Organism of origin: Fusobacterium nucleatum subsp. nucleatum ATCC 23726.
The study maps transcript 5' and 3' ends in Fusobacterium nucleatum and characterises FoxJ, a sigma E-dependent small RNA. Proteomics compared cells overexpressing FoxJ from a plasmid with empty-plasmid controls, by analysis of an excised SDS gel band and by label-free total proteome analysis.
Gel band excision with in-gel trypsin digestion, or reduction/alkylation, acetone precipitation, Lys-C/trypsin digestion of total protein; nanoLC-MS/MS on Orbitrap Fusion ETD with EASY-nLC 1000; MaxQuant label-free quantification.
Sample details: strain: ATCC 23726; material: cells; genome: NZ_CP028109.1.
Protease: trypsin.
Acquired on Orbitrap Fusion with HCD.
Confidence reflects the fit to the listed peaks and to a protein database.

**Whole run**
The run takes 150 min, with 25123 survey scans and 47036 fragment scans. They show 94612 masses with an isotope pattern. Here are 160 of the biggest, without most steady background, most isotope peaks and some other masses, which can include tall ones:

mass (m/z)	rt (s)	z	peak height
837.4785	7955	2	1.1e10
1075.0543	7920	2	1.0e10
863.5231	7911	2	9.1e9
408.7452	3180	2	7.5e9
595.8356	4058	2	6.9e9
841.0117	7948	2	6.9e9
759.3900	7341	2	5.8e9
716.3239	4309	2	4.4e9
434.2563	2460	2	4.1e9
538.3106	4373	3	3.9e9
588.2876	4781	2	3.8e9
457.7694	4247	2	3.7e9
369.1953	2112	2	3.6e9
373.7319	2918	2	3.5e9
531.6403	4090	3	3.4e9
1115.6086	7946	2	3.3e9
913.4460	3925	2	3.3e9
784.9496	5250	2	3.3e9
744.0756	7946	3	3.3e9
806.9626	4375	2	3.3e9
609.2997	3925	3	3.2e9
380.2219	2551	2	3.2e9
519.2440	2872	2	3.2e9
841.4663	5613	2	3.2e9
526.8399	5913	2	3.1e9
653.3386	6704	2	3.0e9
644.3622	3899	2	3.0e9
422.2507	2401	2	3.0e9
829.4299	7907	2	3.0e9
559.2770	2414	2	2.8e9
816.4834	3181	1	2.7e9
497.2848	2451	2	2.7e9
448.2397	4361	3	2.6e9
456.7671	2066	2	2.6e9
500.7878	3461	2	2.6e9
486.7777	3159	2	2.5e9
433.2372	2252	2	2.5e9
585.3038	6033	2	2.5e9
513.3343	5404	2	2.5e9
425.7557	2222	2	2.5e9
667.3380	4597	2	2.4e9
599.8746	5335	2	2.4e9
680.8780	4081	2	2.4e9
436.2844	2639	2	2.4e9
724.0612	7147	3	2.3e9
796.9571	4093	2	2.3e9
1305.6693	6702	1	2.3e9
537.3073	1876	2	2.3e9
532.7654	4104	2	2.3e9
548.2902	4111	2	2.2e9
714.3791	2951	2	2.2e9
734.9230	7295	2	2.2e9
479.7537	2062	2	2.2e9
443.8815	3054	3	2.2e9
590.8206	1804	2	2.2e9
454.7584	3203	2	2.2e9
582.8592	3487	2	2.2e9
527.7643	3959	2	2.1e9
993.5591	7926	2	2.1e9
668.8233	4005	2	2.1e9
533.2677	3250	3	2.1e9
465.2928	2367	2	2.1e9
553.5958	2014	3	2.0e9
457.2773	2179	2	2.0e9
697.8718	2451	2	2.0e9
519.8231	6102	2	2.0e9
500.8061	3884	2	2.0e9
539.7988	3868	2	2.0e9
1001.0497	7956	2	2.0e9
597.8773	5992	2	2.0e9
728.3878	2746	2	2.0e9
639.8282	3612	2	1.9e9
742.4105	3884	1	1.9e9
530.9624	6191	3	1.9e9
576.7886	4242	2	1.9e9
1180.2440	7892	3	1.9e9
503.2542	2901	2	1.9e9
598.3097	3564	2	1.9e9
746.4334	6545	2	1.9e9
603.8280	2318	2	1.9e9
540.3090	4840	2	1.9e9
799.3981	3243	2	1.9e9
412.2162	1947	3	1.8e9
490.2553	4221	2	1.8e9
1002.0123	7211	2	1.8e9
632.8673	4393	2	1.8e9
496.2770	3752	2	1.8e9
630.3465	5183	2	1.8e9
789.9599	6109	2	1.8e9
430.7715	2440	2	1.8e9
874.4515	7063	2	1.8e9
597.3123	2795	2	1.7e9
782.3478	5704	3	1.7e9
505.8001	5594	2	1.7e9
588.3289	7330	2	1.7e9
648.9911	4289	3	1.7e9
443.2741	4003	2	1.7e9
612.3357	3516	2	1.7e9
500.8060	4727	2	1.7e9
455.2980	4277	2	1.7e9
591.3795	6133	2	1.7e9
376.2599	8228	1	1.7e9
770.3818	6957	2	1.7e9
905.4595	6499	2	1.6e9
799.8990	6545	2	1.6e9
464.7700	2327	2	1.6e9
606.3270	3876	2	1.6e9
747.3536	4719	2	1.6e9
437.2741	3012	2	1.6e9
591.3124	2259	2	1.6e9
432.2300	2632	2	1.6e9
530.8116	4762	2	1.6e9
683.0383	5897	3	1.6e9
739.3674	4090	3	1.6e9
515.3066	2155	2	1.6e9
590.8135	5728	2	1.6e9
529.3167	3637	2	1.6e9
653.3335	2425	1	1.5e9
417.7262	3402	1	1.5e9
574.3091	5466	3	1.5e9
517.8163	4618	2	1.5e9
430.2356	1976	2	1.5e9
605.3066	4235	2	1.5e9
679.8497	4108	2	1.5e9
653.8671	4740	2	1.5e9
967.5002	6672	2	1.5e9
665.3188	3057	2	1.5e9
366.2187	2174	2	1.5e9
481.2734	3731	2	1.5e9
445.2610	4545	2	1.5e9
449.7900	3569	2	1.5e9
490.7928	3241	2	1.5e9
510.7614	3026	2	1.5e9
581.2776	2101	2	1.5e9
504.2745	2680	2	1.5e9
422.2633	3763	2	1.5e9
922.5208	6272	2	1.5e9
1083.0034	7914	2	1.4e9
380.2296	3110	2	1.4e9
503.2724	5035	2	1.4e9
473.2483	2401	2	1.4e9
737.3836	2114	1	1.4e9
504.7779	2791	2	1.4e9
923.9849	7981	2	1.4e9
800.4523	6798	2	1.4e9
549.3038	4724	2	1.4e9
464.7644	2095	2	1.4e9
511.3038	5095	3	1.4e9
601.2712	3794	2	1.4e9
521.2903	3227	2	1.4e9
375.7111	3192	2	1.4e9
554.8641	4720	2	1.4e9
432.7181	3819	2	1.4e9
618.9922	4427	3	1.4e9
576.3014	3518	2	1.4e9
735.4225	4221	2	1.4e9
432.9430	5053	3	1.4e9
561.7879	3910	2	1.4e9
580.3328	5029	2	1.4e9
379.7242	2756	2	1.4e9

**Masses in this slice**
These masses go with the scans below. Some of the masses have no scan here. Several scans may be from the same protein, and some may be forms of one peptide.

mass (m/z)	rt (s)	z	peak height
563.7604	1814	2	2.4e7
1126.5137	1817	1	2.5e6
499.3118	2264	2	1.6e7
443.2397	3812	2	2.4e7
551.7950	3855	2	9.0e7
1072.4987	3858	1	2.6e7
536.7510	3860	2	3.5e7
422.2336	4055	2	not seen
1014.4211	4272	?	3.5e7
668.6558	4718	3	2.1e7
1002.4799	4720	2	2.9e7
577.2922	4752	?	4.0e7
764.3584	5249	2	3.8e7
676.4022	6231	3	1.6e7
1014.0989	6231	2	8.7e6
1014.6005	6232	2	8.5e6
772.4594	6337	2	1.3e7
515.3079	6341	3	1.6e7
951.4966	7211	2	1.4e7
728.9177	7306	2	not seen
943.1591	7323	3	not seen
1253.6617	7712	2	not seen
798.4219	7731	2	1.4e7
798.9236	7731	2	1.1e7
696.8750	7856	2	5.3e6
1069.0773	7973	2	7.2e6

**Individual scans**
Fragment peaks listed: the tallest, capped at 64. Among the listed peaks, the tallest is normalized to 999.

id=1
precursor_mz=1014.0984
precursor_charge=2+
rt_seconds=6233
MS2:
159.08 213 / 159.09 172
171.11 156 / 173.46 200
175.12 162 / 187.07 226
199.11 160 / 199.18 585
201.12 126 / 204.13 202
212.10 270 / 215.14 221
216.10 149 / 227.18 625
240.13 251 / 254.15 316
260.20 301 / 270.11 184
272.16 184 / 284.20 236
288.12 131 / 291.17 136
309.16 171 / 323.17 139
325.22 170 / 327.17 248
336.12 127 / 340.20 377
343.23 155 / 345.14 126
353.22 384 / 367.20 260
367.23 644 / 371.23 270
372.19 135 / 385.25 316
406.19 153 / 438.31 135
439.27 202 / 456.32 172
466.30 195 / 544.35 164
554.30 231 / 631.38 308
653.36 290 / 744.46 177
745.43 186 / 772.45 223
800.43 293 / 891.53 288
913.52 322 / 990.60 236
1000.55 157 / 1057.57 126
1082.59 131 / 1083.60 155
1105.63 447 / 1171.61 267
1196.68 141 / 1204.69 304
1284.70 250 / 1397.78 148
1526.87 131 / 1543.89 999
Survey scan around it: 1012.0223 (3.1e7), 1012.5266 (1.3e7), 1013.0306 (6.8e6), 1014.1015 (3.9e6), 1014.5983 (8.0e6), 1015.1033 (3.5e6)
Peak annotations: 260.20 -> y2 +IK | 544.35 -> y5 +GNI | 631.38 -> y6 +S | 744.46 -> y7 +L | 891.53 -> y8 +F | 990.60 -> y9 +V | 1105.63 -> y10 +D | 1204.69 -> y11 +V | 1543.89 -> y14 +PNK | 772.45 -> y14++ | 227.18 -> b2 +IL | 284.20 -> b3 +G | 385.25 -> b4 +T | 1526.87 -> y14-NH3 | 367.23 -> b4-H2O | 466.30 -> b5-H2O | 199.18 -> a2 | 254.15 -> int. LGT-H2O | 272.16 -> int. LGT | 340.20 -> int. PNK | 371.23 -> int. LGTV | 372.19 -> int. LSGN | 439.27 -> int. VPNK | 554.30 -> int. PNKVD | 653.36 -> int. PNKVDV
Top candidate: ILGTVPNKVDVFLSGNIIK (prob. 99%)

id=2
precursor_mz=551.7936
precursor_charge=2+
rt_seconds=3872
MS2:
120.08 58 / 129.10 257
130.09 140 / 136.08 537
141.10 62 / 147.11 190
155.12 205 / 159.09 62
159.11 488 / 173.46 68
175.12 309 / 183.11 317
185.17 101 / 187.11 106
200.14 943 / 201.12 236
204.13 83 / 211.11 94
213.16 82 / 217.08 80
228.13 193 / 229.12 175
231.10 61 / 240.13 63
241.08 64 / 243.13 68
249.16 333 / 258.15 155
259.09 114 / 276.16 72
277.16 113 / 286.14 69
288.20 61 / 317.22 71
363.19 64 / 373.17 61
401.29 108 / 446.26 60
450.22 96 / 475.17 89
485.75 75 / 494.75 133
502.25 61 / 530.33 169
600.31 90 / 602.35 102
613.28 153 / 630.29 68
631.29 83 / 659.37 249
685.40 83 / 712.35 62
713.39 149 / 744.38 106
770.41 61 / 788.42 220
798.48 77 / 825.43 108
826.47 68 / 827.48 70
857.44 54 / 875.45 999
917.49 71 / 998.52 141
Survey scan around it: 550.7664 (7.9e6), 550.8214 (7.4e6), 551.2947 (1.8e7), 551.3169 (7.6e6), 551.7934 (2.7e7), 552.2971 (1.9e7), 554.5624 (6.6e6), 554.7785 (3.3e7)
Peak annotations: 175.12 -> y1 +R | 288.20 -> y2 +I | 401.29 -> y3 +L | 530.33 -> y4 +E | 659.37 -> y5 +E | 788.42 -> y6 +E | 875.45 -> y7 +S | 228.13 -> b2 +NL | 770.41 -> y6-H2O | 857.44 -> y7-H2O | 211.11 -> b2-NH3 | 200.14 -> a2 | 475.17 -> int. SEEE
Top candidate: NLSEEELIR (prob. 99%)

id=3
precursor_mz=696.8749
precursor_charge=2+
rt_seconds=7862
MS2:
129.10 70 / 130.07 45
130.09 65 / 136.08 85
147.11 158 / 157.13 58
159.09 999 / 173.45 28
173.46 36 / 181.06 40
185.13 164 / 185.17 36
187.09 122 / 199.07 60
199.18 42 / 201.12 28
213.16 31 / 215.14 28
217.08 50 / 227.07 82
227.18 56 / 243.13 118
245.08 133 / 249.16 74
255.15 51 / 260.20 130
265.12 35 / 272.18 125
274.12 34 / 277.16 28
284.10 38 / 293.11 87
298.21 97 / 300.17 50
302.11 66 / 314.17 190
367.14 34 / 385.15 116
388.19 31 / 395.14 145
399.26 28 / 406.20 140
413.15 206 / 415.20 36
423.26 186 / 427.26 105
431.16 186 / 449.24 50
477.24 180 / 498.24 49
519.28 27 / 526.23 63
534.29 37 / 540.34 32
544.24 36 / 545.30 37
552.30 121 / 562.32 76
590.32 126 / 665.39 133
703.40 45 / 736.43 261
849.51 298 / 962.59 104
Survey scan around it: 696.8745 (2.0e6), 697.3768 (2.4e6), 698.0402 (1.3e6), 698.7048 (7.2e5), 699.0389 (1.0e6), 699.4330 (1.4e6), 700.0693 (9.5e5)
Peak annotations: 147.11 -> y1 +K | 260.20 -> y2 +I | 423.26 -> y3 +Y | 552.30 -> y4 +E | 665.39 -> y5 +L | 736.43 -> y6 +A | 849.51 -> y7 +L | 962.59 -> y8 +L | 245.08 -> b2 +ED | 431.16 -> b3 +W | 544.24 -> b4 +L | 129.10 -> y1-H2O | 130.09 -> y1-NH3 | 534.29 -> y4-H2O | 227.07 -> b2-H2O | 413.15 -> b3-H2O | 526.23 -> b4-H2O | 217.08 -> a2 | 157.13 -> int. LA-CO | 185.13 -> int. LA | 199.18 -> int. LL-CO | 215.14 -> int. LE-CO | 227.18 -> int. LL | 243.13 -> int. LE | 249.16 -> int. YI-CO | 265.12 -> int. EY-CO | 272.18 -> int. WL-CO | 274.12 -> int. DW-CO | 277.16 -> int. YI | 293.11 -> int. EY | 298.21 -> int. LLA | 300.17 -> int. WL | 302.11 -> int. DW | 314.17 -> int. ALE | 388.19 -> int. LEY-H2O | 406.20 -> int. LEY | 415.20 -> int. DWL | 427.26 -> int. LALE | 477.24 -> int. ALEY | 519.28 -> int. LEYI | 136.08 -> imm. Y | 159.09 -> imm. W
Top candidate: EDWLLALEYIK (prob. 99%)

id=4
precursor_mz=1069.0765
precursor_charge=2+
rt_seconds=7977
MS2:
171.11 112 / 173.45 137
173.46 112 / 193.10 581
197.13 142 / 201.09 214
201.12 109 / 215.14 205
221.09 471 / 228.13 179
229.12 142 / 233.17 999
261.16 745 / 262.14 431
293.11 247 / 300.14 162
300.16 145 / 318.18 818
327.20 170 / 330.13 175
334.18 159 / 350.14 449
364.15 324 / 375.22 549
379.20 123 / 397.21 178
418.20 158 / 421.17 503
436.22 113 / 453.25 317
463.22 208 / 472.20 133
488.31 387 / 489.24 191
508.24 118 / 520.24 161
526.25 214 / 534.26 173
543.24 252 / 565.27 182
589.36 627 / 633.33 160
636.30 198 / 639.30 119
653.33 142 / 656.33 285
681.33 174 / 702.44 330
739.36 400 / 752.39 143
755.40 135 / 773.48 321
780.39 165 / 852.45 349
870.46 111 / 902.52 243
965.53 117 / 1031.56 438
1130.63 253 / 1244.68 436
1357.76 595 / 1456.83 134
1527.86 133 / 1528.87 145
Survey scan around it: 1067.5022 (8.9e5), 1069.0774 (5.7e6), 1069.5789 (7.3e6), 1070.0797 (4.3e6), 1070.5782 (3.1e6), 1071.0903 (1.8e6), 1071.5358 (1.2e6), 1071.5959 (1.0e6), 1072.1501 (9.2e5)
Peak annotations: 262.14 -> y2 +DK | 375.22 -> y3 +L | 488.31 -> y4 +I | 589.36 -> y5 +T | 702.44 -> y6 +L | 773.48 -> y7 +A | 902.52 -> y8 +E | 1031.56 -> y9 +E | 1130.63 -> y10 +V | 1244.68 -> y11 +N | 1357.76 -> y12 +L | 1456.83 -> y13 +V | 1527.86 -> y14 +A | 261.16 -> b2 +FL | 318.18 -> b3 +G | 681.33 -> b6 +YEA | 780.39 -> b7 +V | 233.17 -> a2 | 653.33 -> a6 | 752.39 -> a7 | 171.11 -> int. LG | 193.10 -> int. GY-CO | 197.13 -> int. LT-H2O | 201.09 -> int. EA | 201.12 -> int. VE-CO | 215.14 -> int. LT | 221.09 -> int. GY | 228.13 -> int. LN | 229.12 -> int. VE | 293.11 -> int. YE | 300.16 -> int. EAV | 327.20 -> int. VLN | 330.13 -> int. EEA | 334.18 -> int. LGY | 350.14 -> int. GYE | 364.15 -> int. YEA | 421.17 -> int. GYEA | 463.22 -> int. LGYE | 472.20 -> int. NVEE | 1528.87 -> y14 isotope
Top candidate: FLGYEAVLNVEEALTILDK (prob. 99%)

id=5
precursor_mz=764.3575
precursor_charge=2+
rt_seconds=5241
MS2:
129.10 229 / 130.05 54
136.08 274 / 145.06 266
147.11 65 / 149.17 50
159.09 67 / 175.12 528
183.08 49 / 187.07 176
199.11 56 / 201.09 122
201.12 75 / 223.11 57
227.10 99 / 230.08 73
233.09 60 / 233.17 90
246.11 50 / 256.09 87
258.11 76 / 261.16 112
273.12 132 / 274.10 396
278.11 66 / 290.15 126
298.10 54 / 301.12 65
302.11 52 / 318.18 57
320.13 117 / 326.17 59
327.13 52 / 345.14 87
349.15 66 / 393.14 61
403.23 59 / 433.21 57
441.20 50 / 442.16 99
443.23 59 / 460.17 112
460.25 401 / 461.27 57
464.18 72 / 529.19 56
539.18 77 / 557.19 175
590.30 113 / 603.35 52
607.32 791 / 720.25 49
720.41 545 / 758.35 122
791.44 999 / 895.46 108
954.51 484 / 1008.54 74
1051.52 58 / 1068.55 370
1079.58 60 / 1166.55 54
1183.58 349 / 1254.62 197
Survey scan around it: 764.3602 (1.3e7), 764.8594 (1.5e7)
Peak annotations: 175.12 -> y1 +R | 290.15 -> y2 +D | 403.23 -> y3 +I | 460.25 -> y4 +G | 607.32 -> y5 +F | 720.41 -> y6 +I | 791.44 -> y7 +A | 954.51 -> y8 +Y | 1068.55 -> y9 +N | 1183.58 -> y10 +D | 1254.62 -> y11 +A | 145.06 -> b2 +SG | 274.10 -> b3 +E | 345.14 -> b4 +A | 460.17 -> b5 +D | 273.12 -> y2-NH3 | 443.23 -> y4-NH3 | 590.30 -> y5-NH3 | 1051.52 -> y9-NH3 | 1166.55 -> y10-NH3 | 256.09 -> b3-H2O | 327.13 -> b4-H2O | 442.16 -> b5-H2O | 557.19 -> b6-NH3 | 720.25 -> b7-NH3 | 246.11 -> a3 | 183.08 -> int. EA-H2O | 187.07 -> int. GE | 201.09 -> int. EA | 230.08 -> int. DN | 233.17 -> int. IF-CO | 258.11 -> int. GEA | 261.16 -> int. IF | 278.11 -> int. NY | 301.12 -> int. ADN | 318.18 -> int. IFG | 349.15 -> int. NYA | 393.14 -> int. DNY | 433.21 -> int. FGID | 464.18 -> int. ADNY | 136.08 -> imm. Y
Top candidate: SGEADNYAIFGIDR (prob. 99%)

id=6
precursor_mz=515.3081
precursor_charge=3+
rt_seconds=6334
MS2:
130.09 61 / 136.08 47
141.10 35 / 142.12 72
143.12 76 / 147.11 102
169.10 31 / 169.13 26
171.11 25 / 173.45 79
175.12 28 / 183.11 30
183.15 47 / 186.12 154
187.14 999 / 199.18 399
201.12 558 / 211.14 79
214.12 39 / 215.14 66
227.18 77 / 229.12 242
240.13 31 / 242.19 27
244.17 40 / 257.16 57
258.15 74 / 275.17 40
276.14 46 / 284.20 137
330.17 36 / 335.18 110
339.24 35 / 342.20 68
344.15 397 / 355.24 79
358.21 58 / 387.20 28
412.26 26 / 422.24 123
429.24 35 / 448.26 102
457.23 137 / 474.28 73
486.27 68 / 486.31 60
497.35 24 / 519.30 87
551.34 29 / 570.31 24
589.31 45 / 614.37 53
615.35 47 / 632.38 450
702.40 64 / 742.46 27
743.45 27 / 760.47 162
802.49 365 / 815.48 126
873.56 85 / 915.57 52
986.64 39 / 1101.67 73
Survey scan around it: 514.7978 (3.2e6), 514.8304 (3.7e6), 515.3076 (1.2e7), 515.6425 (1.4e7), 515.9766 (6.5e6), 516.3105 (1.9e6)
Peak annotations: 147.11 -> y1 +K | 275.17 -> y2 +Q | 422.24 -> y3 +F | 632.38 -> y5 +PI | 760.47 -> y6 +K | 873.56 -> y7 +I | 986.64 -> y8 +L | 1101.67 -> y9 +D | 551.34 -> y9++ | 215.14 -> b2 +TI | 330.17 -> b3 +D | 130.09 -> y1-NH3 | 257.16 -> y2-H2O | 258.15 -> y2-NH3 | 615.35 -> y5-NH3 | 743.45 -> y6-NH3 | 448.26 -> b8-NH3++ | 187.14 -> a2 | 339.24 -> int. IKP | 342.20 -> int. IDI | 344.15 -> int. DID | 358.21 -> int. PIF | 457.23 -> int. IDID | 486.27 -> int. PIFQ | 486.31 -> int. KPIF
Top candidate: TIDIDLIKPIFQK (prob. 99%)
Likely interfering peptide: IIGILALGMK (2+), giving 227.18 -> b2 | 284.20 -> b3 | 335.18 -> y3 | 519.30 -> y5 | 802.49 -> y8 | 915.57 -> y9

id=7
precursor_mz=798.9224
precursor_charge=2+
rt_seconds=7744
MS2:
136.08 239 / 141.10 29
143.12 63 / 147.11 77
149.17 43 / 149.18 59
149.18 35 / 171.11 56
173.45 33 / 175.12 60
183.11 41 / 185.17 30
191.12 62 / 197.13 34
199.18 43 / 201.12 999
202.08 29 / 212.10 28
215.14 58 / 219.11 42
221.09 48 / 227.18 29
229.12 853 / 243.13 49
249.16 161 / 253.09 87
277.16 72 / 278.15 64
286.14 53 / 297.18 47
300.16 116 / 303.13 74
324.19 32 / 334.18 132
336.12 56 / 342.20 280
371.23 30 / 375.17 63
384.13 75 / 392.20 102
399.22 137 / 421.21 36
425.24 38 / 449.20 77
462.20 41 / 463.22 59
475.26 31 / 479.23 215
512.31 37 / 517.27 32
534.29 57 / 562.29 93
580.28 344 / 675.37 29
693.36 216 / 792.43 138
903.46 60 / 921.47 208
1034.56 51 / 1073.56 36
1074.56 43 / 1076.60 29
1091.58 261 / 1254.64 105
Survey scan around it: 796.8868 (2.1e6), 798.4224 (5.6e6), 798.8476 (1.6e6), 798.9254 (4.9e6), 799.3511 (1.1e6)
Peak annotations: 147.11 -> y1 +K | 278.15 -> y2 +M | 392.20 -> y3 +N | 479.23 -> y4 +S | 580.28 -> y5 +T | 693.36 -> y6 +I | 792.43 -> y7 +V | 921.47 -> y8 +E | 1034.56 -> y9 +I | 1091.58 -> y10 +G | 1254.64 -> y11 +Y | 229.12 -> b2 +DI | 342.20 -> b3 +L | 562.29 -> b5 +YG | 375.17 -> y3-NH3 | 462.20 -> y4-NH3 | 903.46 -> y8-H2O | 1074.56 -> y10-NH3 | 324.19 -> b3-H2O | 201.12 -> a2 | 534.29 -> a5 | 143.12 -> int. GI-CO | 171.11 -> int. GI | 197.13 -> int. IT-H2O | 199.18 -> int. IL-CO | 202.08 -> int. SN | 215.14 -> int. IT | 221.09 -> int. YG | 227.18 -> int. IL | 243.13 -> int. IE | 249.16 -> int. LY-CO | 277.16 -> int. LY | 300.16 -> int. GIE | 303.13 -> int. TSN | 334.18 -> int. LYG | 399.22 -> int. GIEV | 463.22 -> int. YGIE | 136.08 -> imm. Y
Top candidate: DILYGIEVITSNMK picked at isotope +1 (prob. 99%)

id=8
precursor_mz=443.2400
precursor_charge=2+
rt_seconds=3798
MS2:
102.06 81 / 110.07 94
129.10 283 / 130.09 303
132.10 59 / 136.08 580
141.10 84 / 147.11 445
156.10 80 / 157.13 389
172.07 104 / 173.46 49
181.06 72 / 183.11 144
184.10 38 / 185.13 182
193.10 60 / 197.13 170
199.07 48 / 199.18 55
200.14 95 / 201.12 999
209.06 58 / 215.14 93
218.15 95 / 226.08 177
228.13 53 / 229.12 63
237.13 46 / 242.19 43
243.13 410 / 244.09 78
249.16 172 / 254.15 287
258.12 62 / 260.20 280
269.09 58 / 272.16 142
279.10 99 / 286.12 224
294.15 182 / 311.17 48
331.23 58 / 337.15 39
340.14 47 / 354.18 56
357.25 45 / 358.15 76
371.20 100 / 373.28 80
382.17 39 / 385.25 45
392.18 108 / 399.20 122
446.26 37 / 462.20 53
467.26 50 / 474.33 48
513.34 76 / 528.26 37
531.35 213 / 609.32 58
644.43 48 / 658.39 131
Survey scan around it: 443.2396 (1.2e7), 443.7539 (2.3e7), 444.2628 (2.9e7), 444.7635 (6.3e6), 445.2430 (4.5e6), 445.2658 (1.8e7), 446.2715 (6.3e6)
Peak annotations: 147.11 -> y1 +K | 218.15 -> y2 +A | 331.23 -> y3 +L | 446.26 -> y4 +D | 609.32 -> y5 +Y | 129.10 -> y1-H2O | 130.09 -> y1-NH3 | 200.14 -> y2-H2O | 201.12 -> y2-NH3 | 249.16 -> a2 | 392.18 -> int. IYD | 136.08 -> imm. Y
Top candidate: YIYDLAK (prob. 85%)

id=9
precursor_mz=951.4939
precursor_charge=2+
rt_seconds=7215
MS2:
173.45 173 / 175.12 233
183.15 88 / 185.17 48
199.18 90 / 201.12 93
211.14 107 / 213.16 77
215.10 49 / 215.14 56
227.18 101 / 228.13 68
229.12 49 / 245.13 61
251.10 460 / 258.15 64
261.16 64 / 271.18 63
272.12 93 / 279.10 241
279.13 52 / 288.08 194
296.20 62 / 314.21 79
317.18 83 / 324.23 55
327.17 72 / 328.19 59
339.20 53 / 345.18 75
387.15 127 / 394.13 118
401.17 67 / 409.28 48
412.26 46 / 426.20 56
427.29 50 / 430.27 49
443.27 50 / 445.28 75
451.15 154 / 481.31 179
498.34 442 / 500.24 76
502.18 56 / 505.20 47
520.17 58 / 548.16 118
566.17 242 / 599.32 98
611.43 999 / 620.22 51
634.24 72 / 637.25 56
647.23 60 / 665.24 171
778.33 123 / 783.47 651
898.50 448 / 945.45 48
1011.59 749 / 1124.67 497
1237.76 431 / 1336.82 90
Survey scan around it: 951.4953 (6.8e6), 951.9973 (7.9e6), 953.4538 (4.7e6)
Peak annotations: 261.16 -> y2 +NK | 445.28 -> y4 +AL | 201.12 -> b2 +IS | 345.18 -> b4 +SG | 327.17 -> b4-H2O | 317.18 -> a4
Top candidate: ISSGIYSAFDATMLALNK (prob. 60%)

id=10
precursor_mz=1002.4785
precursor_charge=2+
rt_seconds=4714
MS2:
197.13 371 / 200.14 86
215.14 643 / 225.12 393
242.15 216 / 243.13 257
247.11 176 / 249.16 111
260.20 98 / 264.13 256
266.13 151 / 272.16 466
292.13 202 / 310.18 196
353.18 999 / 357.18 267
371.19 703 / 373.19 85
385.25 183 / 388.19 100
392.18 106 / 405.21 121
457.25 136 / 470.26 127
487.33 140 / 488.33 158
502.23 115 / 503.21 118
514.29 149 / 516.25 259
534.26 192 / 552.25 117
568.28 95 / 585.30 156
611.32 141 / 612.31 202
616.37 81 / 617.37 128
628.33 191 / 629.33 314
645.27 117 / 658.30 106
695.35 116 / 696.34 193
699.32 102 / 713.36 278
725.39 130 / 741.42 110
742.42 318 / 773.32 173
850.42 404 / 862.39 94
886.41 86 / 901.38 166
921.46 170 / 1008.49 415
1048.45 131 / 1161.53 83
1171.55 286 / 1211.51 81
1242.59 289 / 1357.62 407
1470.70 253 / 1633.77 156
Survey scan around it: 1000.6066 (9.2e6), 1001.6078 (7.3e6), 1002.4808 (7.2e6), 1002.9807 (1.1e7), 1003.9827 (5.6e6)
Peak annotations: 310.18 -> y2 +YK | 457.25 -> y3 +F | 585.30 -> y4 +Q | 713.36 -> y5 +Q | 850.42 -> y6 +H | 921.46 -> y7 +A | 1008.49 -> y8 +S | 1171.55 -> y9 +Y | 1242.59 -> y10 +A | 1357.62 -> y11 +D | 1470.70 -> y12 +L | 1633.77 -> y13 +Y | 243.13 -> b2 +EI | 371.19 -> b3 +Q | 534.26 -> b4 +Y | 568.28 -> y4-NH3 | 696.34 -> y5-NH3 | 225.12 -> b2-H2O | 353.18 -> b3-H2O | 516.25 -> b4-H2O | 629.33 -> b5-H2O | 215.14 -> a2 | 242.15 -> int. IQ | 264.13 -> int. QY-CO | 266.13 -> int. HQ | 292.13 -> int. QY | 392.18 -> int. YLD | 405.21 -> int. IQY
Top candidate: EIQYLDAYSAHQQFYK (prob. 99%)

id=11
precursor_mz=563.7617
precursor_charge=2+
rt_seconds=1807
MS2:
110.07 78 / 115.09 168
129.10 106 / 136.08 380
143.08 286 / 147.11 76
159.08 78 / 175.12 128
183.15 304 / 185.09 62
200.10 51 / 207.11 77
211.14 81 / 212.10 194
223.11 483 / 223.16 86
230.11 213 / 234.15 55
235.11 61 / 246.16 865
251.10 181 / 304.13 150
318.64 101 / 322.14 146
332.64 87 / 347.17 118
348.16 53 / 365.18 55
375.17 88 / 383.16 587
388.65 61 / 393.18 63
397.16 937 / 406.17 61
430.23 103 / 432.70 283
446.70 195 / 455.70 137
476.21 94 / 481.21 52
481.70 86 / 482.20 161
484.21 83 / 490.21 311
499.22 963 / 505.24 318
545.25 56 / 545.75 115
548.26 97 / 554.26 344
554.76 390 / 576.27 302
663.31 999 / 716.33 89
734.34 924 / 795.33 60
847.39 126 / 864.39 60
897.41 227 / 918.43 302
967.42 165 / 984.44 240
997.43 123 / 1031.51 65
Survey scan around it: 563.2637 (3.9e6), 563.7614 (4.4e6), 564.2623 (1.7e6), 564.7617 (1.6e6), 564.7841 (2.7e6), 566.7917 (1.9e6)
Peak annotations: 175.12 -> y1 +R | 246.16 -> y2 +A | 505.24 -> y5 +GSD | 576.27 -> y6 +A | 663.31 -> y7 +S | 734.34 -> y8 +A | 897.41 -> y9 +Y | 984.44 -> y10 +S | 143.08 -> b2 +AA | 230.11 -> b3 +S | 393.18 -> b4 +Y | 716.33 -> y8-H2O | 967.42 -> y10-NH3 | 484.21 -> y10-NH3++ | 212.10 -> b3-H2O | 375.17 -> b4-H2O | 115.09 -> a2 | 365.18 -> a4 | 554.76 -> precursor-H2O++ | 159.08 -> int. AS | 207.11 -> int. YA-CO | 223.11 -> int. SY-CO | 235.11 -> int. YA | 251.10 -> int. SY | 304.13 -> int. ASY-H2O | 322.14 -> int. ASY | 136.08 -> imm. Y
Top candidate: AASYASAGSDAR (prob. 99%)

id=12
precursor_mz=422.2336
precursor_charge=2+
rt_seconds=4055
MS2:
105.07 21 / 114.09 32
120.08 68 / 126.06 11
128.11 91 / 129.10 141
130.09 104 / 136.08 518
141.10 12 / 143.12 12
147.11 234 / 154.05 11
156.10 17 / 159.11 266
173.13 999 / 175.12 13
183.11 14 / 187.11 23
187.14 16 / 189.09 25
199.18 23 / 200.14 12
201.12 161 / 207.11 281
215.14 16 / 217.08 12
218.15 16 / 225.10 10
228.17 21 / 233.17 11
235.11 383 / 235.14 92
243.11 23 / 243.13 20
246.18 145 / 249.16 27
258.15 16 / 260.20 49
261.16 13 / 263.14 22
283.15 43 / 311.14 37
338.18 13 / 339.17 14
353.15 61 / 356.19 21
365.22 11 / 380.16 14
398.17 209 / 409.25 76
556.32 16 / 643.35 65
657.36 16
Peak annotations: 147.11 -> y1 +K | 246.18 -> y2 +V | 409.25 -> y3 +Y | 556.32 -> y4 +F | 643.35 -> y5 +S | 201.12 -> b2 +SI | 129.10 -> y1-H2O | 130.09 -> y1-NH3 | 228.17 -> y2-H2O | 183.11 -> b2-H2O | 173.13 -> a2 | 207.11 -> int. SF-CO | 235.11 -> int. SF | 235.14 -> int. YV-CO | 263.14 -> int. YV | 283.15 -> int. FY-CO | 311.14 -> int. FY | 380.16 -> int. SFY-H2O | 398.17 -> int. SFY | 120.08 -> imm. F | 136.08 -> imm. Y
Top candidate: SISFYVK (prob. 99%)

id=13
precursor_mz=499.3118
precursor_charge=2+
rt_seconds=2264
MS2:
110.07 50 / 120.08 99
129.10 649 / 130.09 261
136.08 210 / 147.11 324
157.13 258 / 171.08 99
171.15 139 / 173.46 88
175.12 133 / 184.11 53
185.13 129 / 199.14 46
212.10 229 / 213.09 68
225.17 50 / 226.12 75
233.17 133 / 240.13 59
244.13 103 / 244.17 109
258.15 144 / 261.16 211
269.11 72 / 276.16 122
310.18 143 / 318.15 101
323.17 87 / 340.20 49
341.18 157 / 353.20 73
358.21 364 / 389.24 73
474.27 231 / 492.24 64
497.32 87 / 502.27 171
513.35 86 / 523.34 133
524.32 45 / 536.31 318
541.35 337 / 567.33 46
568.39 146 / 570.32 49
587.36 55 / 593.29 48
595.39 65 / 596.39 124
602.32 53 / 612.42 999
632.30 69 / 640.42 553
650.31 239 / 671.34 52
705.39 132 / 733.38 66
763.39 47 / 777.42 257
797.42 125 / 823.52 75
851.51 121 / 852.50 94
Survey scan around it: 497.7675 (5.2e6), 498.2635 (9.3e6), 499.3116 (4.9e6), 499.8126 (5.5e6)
Peak annotations: 147.11 -> y1 +K | 261.16 -> y2 +N | 358.21 -> y3 +P | 541.35 -> b5 | 640.42 -> b6 +V | 851.51 -> b8 +PN | 129.10 -> y1-H2O | 130.09 -> y1-NH3 | 244.13 -> y2-NH3 | 340.20 -> y3-H2O | 341.18 -> y3-NH3 | 523.34 -> b5-H2O | 524.32 -> b5-NH3 | 513.35 -> a5 | 612.42 -> a6 | 823.52 -> a8 | 240.13 -> int. GTV-H2O | 258.15 -> int. GTV
Top candidate: RILGTVPNK (prob. 99%)

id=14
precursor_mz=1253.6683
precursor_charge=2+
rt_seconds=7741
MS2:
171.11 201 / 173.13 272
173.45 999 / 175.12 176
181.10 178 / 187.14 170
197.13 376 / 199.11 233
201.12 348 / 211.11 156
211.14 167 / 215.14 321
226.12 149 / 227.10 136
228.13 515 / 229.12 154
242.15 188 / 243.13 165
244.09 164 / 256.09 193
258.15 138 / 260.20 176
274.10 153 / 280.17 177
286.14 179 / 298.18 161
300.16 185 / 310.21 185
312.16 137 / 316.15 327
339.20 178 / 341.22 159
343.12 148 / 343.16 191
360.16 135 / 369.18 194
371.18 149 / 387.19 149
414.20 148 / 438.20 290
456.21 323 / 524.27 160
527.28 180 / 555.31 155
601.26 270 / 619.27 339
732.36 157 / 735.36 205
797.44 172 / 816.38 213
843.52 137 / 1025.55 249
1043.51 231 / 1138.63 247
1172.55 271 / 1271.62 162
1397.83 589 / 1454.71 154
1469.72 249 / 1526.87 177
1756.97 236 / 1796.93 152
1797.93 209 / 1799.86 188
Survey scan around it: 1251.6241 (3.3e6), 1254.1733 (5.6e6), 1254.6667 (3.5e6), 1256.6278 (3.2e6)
Peak annotations: 260.20 -> y2 +LK | 843.52 -> y7 | 1397.83 -> y12 | 1526.87 -> y13 +E | 1756.97 -> y15 +MV | 201.12 -> b2 +SI | 316.15 -> b3 +D | 387.19 -> b4 +A | 369.18 -> b4-H2O | 456.21 -> b5-H2O | 619.27 -> b6-H2O | 732.36 -> b7-H2O | 173.13 -> a2 | 256.09 -> int. DAS-H2O | 274.10 -> int. DAS | 280.17 -> int. PLS-H2O | 298.18 -> int. PLS | 300.16 -> int. IDA | 360.16 -> int. MVE | 555.31 -> int. PLSKE
Top candidate: SIDASYIMVEPLSKEEILDLLK (prob. 90%)

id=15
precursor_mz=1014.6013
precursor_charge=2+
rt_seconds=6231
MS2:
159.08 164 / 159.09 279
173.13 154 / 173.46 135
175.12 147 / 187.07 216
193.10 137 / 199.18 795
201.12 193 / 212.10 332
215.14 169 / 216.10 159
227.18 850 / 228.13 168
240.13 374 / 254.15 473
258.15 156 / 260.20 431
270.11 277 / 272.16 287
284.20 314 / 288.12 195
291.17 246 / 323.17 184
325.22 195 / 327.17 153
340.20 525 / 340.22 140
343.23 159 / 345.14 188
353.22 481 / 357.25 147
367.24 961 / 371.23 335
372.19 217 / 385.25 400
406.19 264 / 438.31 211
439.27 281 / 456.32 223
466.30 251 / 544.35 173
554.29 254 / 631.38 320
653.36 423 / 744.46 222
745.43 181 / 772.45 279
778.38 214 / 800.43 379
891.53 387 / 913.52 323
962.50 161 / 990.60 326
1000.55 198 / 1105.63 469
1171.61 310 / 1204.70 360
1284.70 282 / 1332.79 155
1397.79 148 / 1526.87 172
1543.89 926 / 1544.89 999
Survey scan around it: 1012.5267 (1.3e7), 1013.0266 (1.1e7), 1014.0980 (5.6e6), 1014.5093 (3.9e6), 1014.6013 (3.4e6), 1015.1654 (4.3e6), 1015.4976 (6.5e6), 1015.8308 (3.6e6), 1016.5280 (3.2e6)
Peak annotations: 260.20 -> y2 +IK | 544.35 -> y5 +GNI | 631.38 -> y6 +S | 744.46 -> y7 +L | 891.53 -> y8 +F | 990.60 -> y9 +V | 1105.63 -> y10 +D | 1204.70 -> y11 +V | 1332.79 -> y12 +K | 1543.89 -> y14 +PN | 772.45 -> y14++ | 227.18 -> b2 +IL | 284.20 -> b3 +G | 385.25 -> b4 +T | 1526.87 -> y14-NH3 | 367.24 -> b4-H2O | 466.30 -> b5-H2O | 199.18 -> a2 | 357.25 -> a4 | 240.13 -> int. GTV-H2O | 254.15 -> int. LGT-H2O | 258.15 -> int. GTV | 272.16 -> int. LGT | 340.20 -> int. PNK | 371.23 -> int. LGTV | 372.19 -> int. LSGN | 439.27 -> int. VPNK | 554.29 -> int. PNKVD | 653.36 -> int. PNKVDV | 1544.89 -> y14 isotope
Top candidate: ILGTVPNKVDVFLSGNIIK picked at isotope +1 (prob. 99%)

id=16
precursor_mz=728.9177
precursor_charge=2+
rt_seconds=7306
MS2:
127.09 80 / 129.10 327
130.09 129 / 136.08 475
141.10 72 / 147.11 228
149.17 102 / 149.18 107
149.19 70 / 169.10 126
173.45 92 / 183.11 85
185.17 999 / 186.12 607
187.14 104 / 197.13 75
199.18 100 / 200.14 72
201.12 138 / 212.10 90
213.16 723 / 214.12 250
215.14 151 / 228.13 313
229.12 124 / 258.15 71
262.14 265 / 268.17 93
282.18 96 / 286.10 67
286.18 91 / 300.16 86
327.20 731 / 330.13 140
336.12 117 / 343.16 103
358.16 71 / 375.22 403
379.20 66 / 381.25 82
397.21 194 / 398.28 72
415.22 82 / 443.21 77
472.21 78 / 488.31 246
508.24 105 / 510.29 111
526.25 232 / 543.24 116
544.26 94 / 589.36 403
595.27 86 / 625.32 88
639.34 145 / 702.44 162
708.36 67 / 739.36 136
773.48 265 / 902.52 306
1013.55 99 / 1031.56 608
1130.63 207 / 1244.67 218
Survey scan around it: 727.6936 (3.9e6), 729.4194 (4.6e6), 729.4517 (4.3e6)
Relative to scan 4, the neutral mass is about 680.32 Da lighter. The peaks in common include scan 4's y4, y5, y6, y7, y8, y9, y10 and y11.
Peak annotations: 147.11 -> y1 +K | 262.14 -> y2 +D | 375.22 -> y3 +L | 488.31 -> y4 +I | 589.36 -> y5 +T | 702.44 -> y6 +L | 773.48 -> y7 +A | 902.52 -> y8 +E | 1031.56 -> y9 +E | 1130.63 -> y10 +V | 1244.67 -> y11 +N | 213.16 -> b2 +VL | 327.20 -> b3 +N | 129.10 -> y1-H2O | 130.09 -> y1-NH3 | 1013.55 -> y9-H2O | 185.17 -> a2 | 186.12 -> int. NV-CO | 187.14 -> int. LT-CO | 197.13 -> int. LT-H2O | 200.14 -> int. LN-CO | 201.12 -> int. VE-CO | 214.12 -> int. NV | 215.14 -> int. LT | 228.13 -> int. LN | 229.12 -> int. VE | 268.17 -> int. ALT-H2O | 286.18 -> int. ALT | 330.13 -> int. EEA | 343.16 -> int. NVE | 358.16 -> int. VEE | 415.22 -> int. EALT | 443.21 -> int. EEAL | 472.21 -> int. NVEE
Top candidate: VLNVEEALTILDK (prob. 99%)

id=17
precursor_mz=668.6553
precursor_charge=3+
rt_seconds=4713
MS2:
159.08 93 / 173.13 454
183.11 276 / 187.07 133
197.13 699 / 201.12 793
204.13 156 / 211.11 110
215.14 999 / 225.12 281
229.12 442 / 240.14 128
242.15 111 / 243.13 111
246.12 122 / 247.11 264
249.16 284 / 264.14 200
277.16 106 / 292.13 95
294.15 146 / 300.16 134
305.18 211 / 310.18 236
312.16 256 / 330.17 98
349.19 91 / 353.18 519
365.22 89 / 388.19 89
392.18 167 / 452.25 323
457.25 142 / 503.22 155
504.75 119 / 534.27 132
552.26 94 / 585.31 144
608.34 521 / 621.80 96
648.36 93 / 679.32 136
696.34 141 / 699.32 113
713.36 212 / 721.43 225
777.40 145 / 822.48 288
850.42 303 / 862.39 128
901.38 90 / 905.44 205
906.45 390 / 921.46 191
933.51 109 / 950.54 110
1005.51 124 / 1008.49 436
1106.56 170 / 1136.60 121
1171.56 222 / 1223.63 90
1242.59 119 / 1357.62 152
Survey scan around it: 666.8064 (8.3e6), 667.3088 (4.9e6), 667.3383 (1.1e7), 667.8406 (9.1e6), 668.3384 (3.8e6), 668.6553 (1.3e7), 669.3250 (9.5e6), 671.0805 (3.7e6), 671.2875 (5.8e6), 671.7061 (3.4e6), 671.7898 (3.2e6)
Same neutral mass as scan 10, at another charge and at about the same time. Recurring here: scan 10's y4, y5, y6, y7, y8, y9, y10 and y11.
Peak annotations: 310.18 -> y2 +YK | 457.25 -> y3 +F | 585.31 -> y4 +Q | 713.36 -> y5 +Q | 850.42 -> y6 +H | 921.46 -> y7 +A | 1008.49 -> y8 +S | 504.75 -> y8++ | 1171.56 -> y9 +Y | 1242.59 -> y10 +A | 621.80 -> y10++ | 1357.62 -> y11 +D | 679.32 -> y11++ | 243.13 -> b2 +EI | 696.34 -> y5-NH3 | 225.12 -> b2-H2O | 353.18 -> b3-H2O | 215.14 -> a2 | 300.16 -> int. LDA | 392.18 -> int. YLD
Top candidate: EIQYLDAYSAHQQFYK (prob. 99%)

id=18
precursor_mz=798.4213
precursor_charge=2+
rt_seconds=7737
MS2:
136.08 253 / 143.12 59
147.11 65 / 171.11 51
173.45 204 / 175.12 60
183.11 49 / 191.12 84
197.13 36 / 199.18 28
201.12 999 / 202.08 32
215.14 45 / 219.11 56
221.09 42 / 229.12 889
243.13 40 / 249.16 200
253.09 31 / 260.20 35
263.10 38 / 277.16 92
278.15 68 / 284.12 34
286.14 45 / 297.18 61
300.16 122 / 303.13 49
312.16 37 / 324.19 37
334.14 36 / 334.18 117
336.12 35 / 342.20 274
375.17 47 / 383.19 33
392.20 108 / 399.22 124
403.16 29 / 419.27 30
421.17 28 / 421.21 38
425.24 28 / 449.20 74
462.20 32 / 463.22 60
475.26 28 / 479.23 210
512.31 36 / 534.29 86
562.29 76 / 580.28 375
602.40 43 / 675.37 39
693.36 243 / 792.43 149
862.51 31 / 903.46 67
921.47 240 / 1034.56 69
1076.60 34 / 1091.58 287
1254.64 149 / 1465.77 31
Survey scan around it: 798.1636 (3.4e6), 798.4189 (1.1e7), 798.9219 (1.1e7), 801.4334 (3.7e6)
Peak annotations: 147.11 -> y1 +K | 278.15 -> y2 +M | 392.20 -> y3 +N | 479.23 -> y4 +S | 580.28 -> y5 +T | 693.36 -> y6 +I | 792.43 -> y7 +V | 921.47 -> y8 +E | 1034.56 -> y9 +I | 1091.58 -> y10 +G | 1254.64 -> y11 +Y | 229.12 -> b2 +DI | 342.20 -> b3 +L | 562.29 -> b5 +YG | 675.37 -> b6 +I | 375.17 -> y3-NH3 | 462.20 -> y4-NH3 | 903.46 -> y8-H2O | 324.19 -> b3-H2O | 201.12 -> a2 | 534.29 -> a5 | 143.12 -> int. GI-CO | 171.11 -> int. GI | 197.13 -> int. IT-H2O | 202.08 -> int. SN | 215.14 -> int. IT | 221.09 -> int. YG | 243.13 -> int. IE | 249.16 -> int. LY-CO | 277.16 -> int. LY | 300.16 -> int. GIE | 303.13 -> int. TSN | 334.18 -> int. LYG | 399.22 -> int. GIEV | 463.22 -> int. YGIE | 136.08 -> imm. Y
Top candidate: DILYGIEVITSNMK (prob. 99%)

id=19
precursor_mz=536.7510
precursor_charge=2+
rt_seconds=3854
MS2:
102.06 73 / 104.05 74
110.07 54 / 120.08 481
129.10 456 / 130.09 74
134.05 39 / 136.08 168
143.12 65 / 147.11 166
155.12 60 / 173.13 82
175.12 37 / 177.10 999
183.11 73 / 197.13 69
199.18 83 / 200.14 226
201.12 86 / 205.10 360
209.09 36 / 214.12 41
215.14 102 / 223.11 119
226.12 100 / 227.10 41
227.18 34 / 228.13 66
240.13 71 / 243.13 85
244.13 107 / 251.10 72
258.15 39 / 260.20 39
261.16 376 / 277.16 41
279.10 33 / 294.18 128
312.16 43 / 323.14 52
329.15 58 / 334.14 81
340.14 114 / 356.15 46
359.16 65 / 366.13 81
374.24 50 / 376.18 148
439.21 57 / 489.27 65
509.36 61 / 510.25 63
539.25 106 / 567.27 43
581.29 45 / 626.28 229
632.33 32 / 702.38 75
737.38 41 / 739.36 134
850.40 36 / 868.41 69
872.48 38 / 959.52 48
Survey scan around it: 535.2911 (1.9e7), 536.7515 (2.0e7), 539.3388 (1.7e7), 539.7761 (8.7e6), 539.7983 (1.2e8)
Peak annotations: 147.11 -> y1 +K | 261.16 -> y2 +N | 376.18 -> y3 +D | 539.25 -> y4 +Y | 626.28 -> y5 +S | 739.36 -> y6 +L | 868.41 -> y7 +E | 205.10 -> b2 +GF | 334.14 -> b3 +E | 129.10 -> y1-H2O | 130.09 -> y1-NH3 | 244.13 -> y2-NH3 | 359.16 -> y3-NH3 | 850.40 -> y7-H2O | 177.10 -> a2 | 215.14 -> int. EL-CO | 223.11 -> int. SY-CO | 243.13 -> int. EL | 251.10 -> int. SY | 279.10 -> int. YD | 366.13 -> int. SYD | 102.06 -> imm. E | 120.08 -> imm. F | 136.08 -> imm. Y
Top candidate: GFELSYDNK (prob. 99%)
Likely interfering peptide: LSGINVDINK (2+), giving 201.12 -> b2 | 258.15 -> b3 | 374.24 -> y3 | 489.27 -> y4 | 702.38 -> y6 | 872.48 -> y8 | 959.52 -> y9

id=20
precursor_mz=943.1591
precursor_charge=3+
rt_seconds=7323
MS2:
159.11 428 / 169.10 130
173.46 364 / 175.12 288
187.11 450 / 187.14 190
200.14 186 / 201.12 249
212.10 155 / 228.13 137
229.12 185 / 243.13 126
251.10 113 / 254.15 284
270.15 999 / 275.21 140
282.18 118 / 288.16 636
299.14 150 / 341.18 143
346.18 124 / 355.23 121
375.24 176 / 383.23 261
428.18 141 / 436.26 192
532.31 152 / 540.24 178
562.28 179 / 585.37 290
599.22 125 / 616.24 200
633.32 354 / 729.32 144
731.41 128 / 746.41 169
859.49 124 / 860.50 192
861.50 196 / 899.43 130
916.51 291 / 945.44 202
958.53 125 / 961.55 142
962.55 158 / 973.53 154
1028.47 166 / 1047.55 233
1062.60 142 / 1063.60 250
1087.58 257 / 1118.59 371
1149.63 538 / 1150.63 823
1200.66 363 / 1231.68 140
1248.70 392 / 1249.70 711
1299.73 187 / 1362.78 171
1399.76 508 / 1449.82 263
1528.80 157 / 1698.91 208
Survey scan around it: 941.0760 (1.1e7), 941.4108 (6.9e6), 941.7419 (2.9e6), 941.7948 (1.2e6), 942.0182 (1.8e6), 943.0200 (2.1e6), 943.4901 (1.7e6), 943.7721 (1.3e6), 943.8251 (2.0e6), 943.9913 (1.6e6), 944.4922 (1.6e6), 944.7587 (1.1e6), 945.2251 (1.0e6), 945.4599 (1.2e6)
Peak annotations: 275.21 -> y2 +KK | 562.28 -> y5 +GDD | 633.32 -> y6 +A | 746.41 -> y7 +I | 859.49 -> y8 +L | 916.51 -> y9 +G | 1047.55 -> y10 +M | 1118.59 -> y11 +A | 1231.68 -> y12 +I | 1399.76 -> y14 +PA | 1528.80 -> y15 +E | 1698.91 -> y17 +GI | 187.11 -> b2 +SV | 288.16 -> b3 +T | 169.10 -> b2-H2O | 270.15 -> b3-H2O | 383.23 -> b4-H2O | 159.11 -> a2 | 282.18 -> int. PAI | 299.14 -> int. PNS | 355.23 -> int. GLIA | 428.18 -> int. PNSE | 616.24 -> int. PNSEGM
Top candidate: SVTIPNSEGMIGIEPAIAMGLIAGDDKK (prob. 99%)
Likely interfering peptide: NLDNEVLENIVEQSIR (2+), giving 175.12 -> y1 | 228.13 -> b2 | 375.24 -> y3 | 731.41 -> y6 | 958.53 -> y8 | 1087.58 -> y9 | 1200.66 -> y10 | 1299.73 -> y11

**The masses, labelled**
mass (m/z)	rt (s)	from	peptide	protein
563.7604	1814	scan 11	AASYASAGSDAR	FN1147
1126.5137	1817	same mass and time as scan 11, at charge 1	AASYASAGSDAR	FN1147
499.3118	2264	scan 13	RILGTVPNK	FN1147
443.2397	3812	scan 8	YIYDLAK	FN1147
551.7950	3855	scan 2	NLSEEELIR	FN1147
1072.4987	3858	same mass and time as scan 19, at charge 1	GFELSYDNK	PH domain-containing protein (D5RA18)
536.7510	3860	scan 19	GFELSYDNK	PH domain-containing protein (D5RA18)
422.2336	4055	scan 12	SISFYVK	PH domain-containing protein (D5RA18)
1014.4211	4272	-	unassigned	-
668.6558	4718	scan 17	EIQYLDAYSAHQQFYK	PH domain-containing protein (D5RA18)
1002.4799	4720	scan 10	EIQYLDAYSAHQQFYK	PH domain-containing protein (D5RA18)
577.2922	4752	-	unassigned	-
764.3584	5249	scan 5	SGEADNYAIFGIDR	PH domain-containing protein (D5RA18)
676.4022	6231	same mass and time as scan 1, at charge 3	ILGTVPNKVDVFLSGNIIK	FN1147
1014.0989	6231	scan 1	ILGTVPNKVDVFLSGNIIK	FN1147
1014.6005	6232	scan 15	ILGTVPNKVDVFLSGNIIK picked at isotope +1	FN1147
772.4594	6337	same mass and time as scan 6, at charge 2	TIDIDLIKPIFQK	FN1147
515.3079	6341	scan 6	TIDIDLIKPIFQK	FN1147
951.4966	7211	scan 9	ISSGIYSAFDATMLALNK (uncertain)	FN1147, if the peptide is right
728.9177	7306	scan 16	VLNVEEALTILDK	PH domain-containing protein (D5RA18)
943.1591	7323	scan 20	SVTIPNSEGMIGIEPAIAMGLIAGDDKK	FN1147
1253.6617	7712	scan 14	SIDASYIMVEPLSKEEILDLLK	PH domain-containing protein (D5RA18)
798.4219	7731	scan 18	DILYGIEVITSNMK	PH domain-containing protein (D5RA18)
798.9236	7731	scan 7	DILYGIEVITSNMK picked at isotope +1	PH domain-containing protein (D5RA18)
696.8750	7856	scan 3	EDWLLALEYIK	PH domain-containing protein (D5RA18)
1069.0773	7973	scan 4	FLGYEAVLNVEEALTILDK	PH domain-containing protein (D5RA18)

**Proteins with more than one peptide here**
- Scans 1, 2, 6, 8, 11, 13, 15 and 20: 7 peptides of UPF0597 protein FN1147 (FN1147, Q8REF9). These scans cover residues 37-56, 60-87, 181-200, 242-253 and 286-294 of its 427 residues. Scan 9 may belong here too.
- Scans 3, 4, 5, 7, 10, 12, 14, 16, 17, 18 and 19: 9 peptides of PH domain-containing protein (HMPREF0397_0053, D5RA18). These scans cover residues 2-8, 13-31, 68-76, 91-101, 132-159, 187-202 and 284-305 of its 305 residues.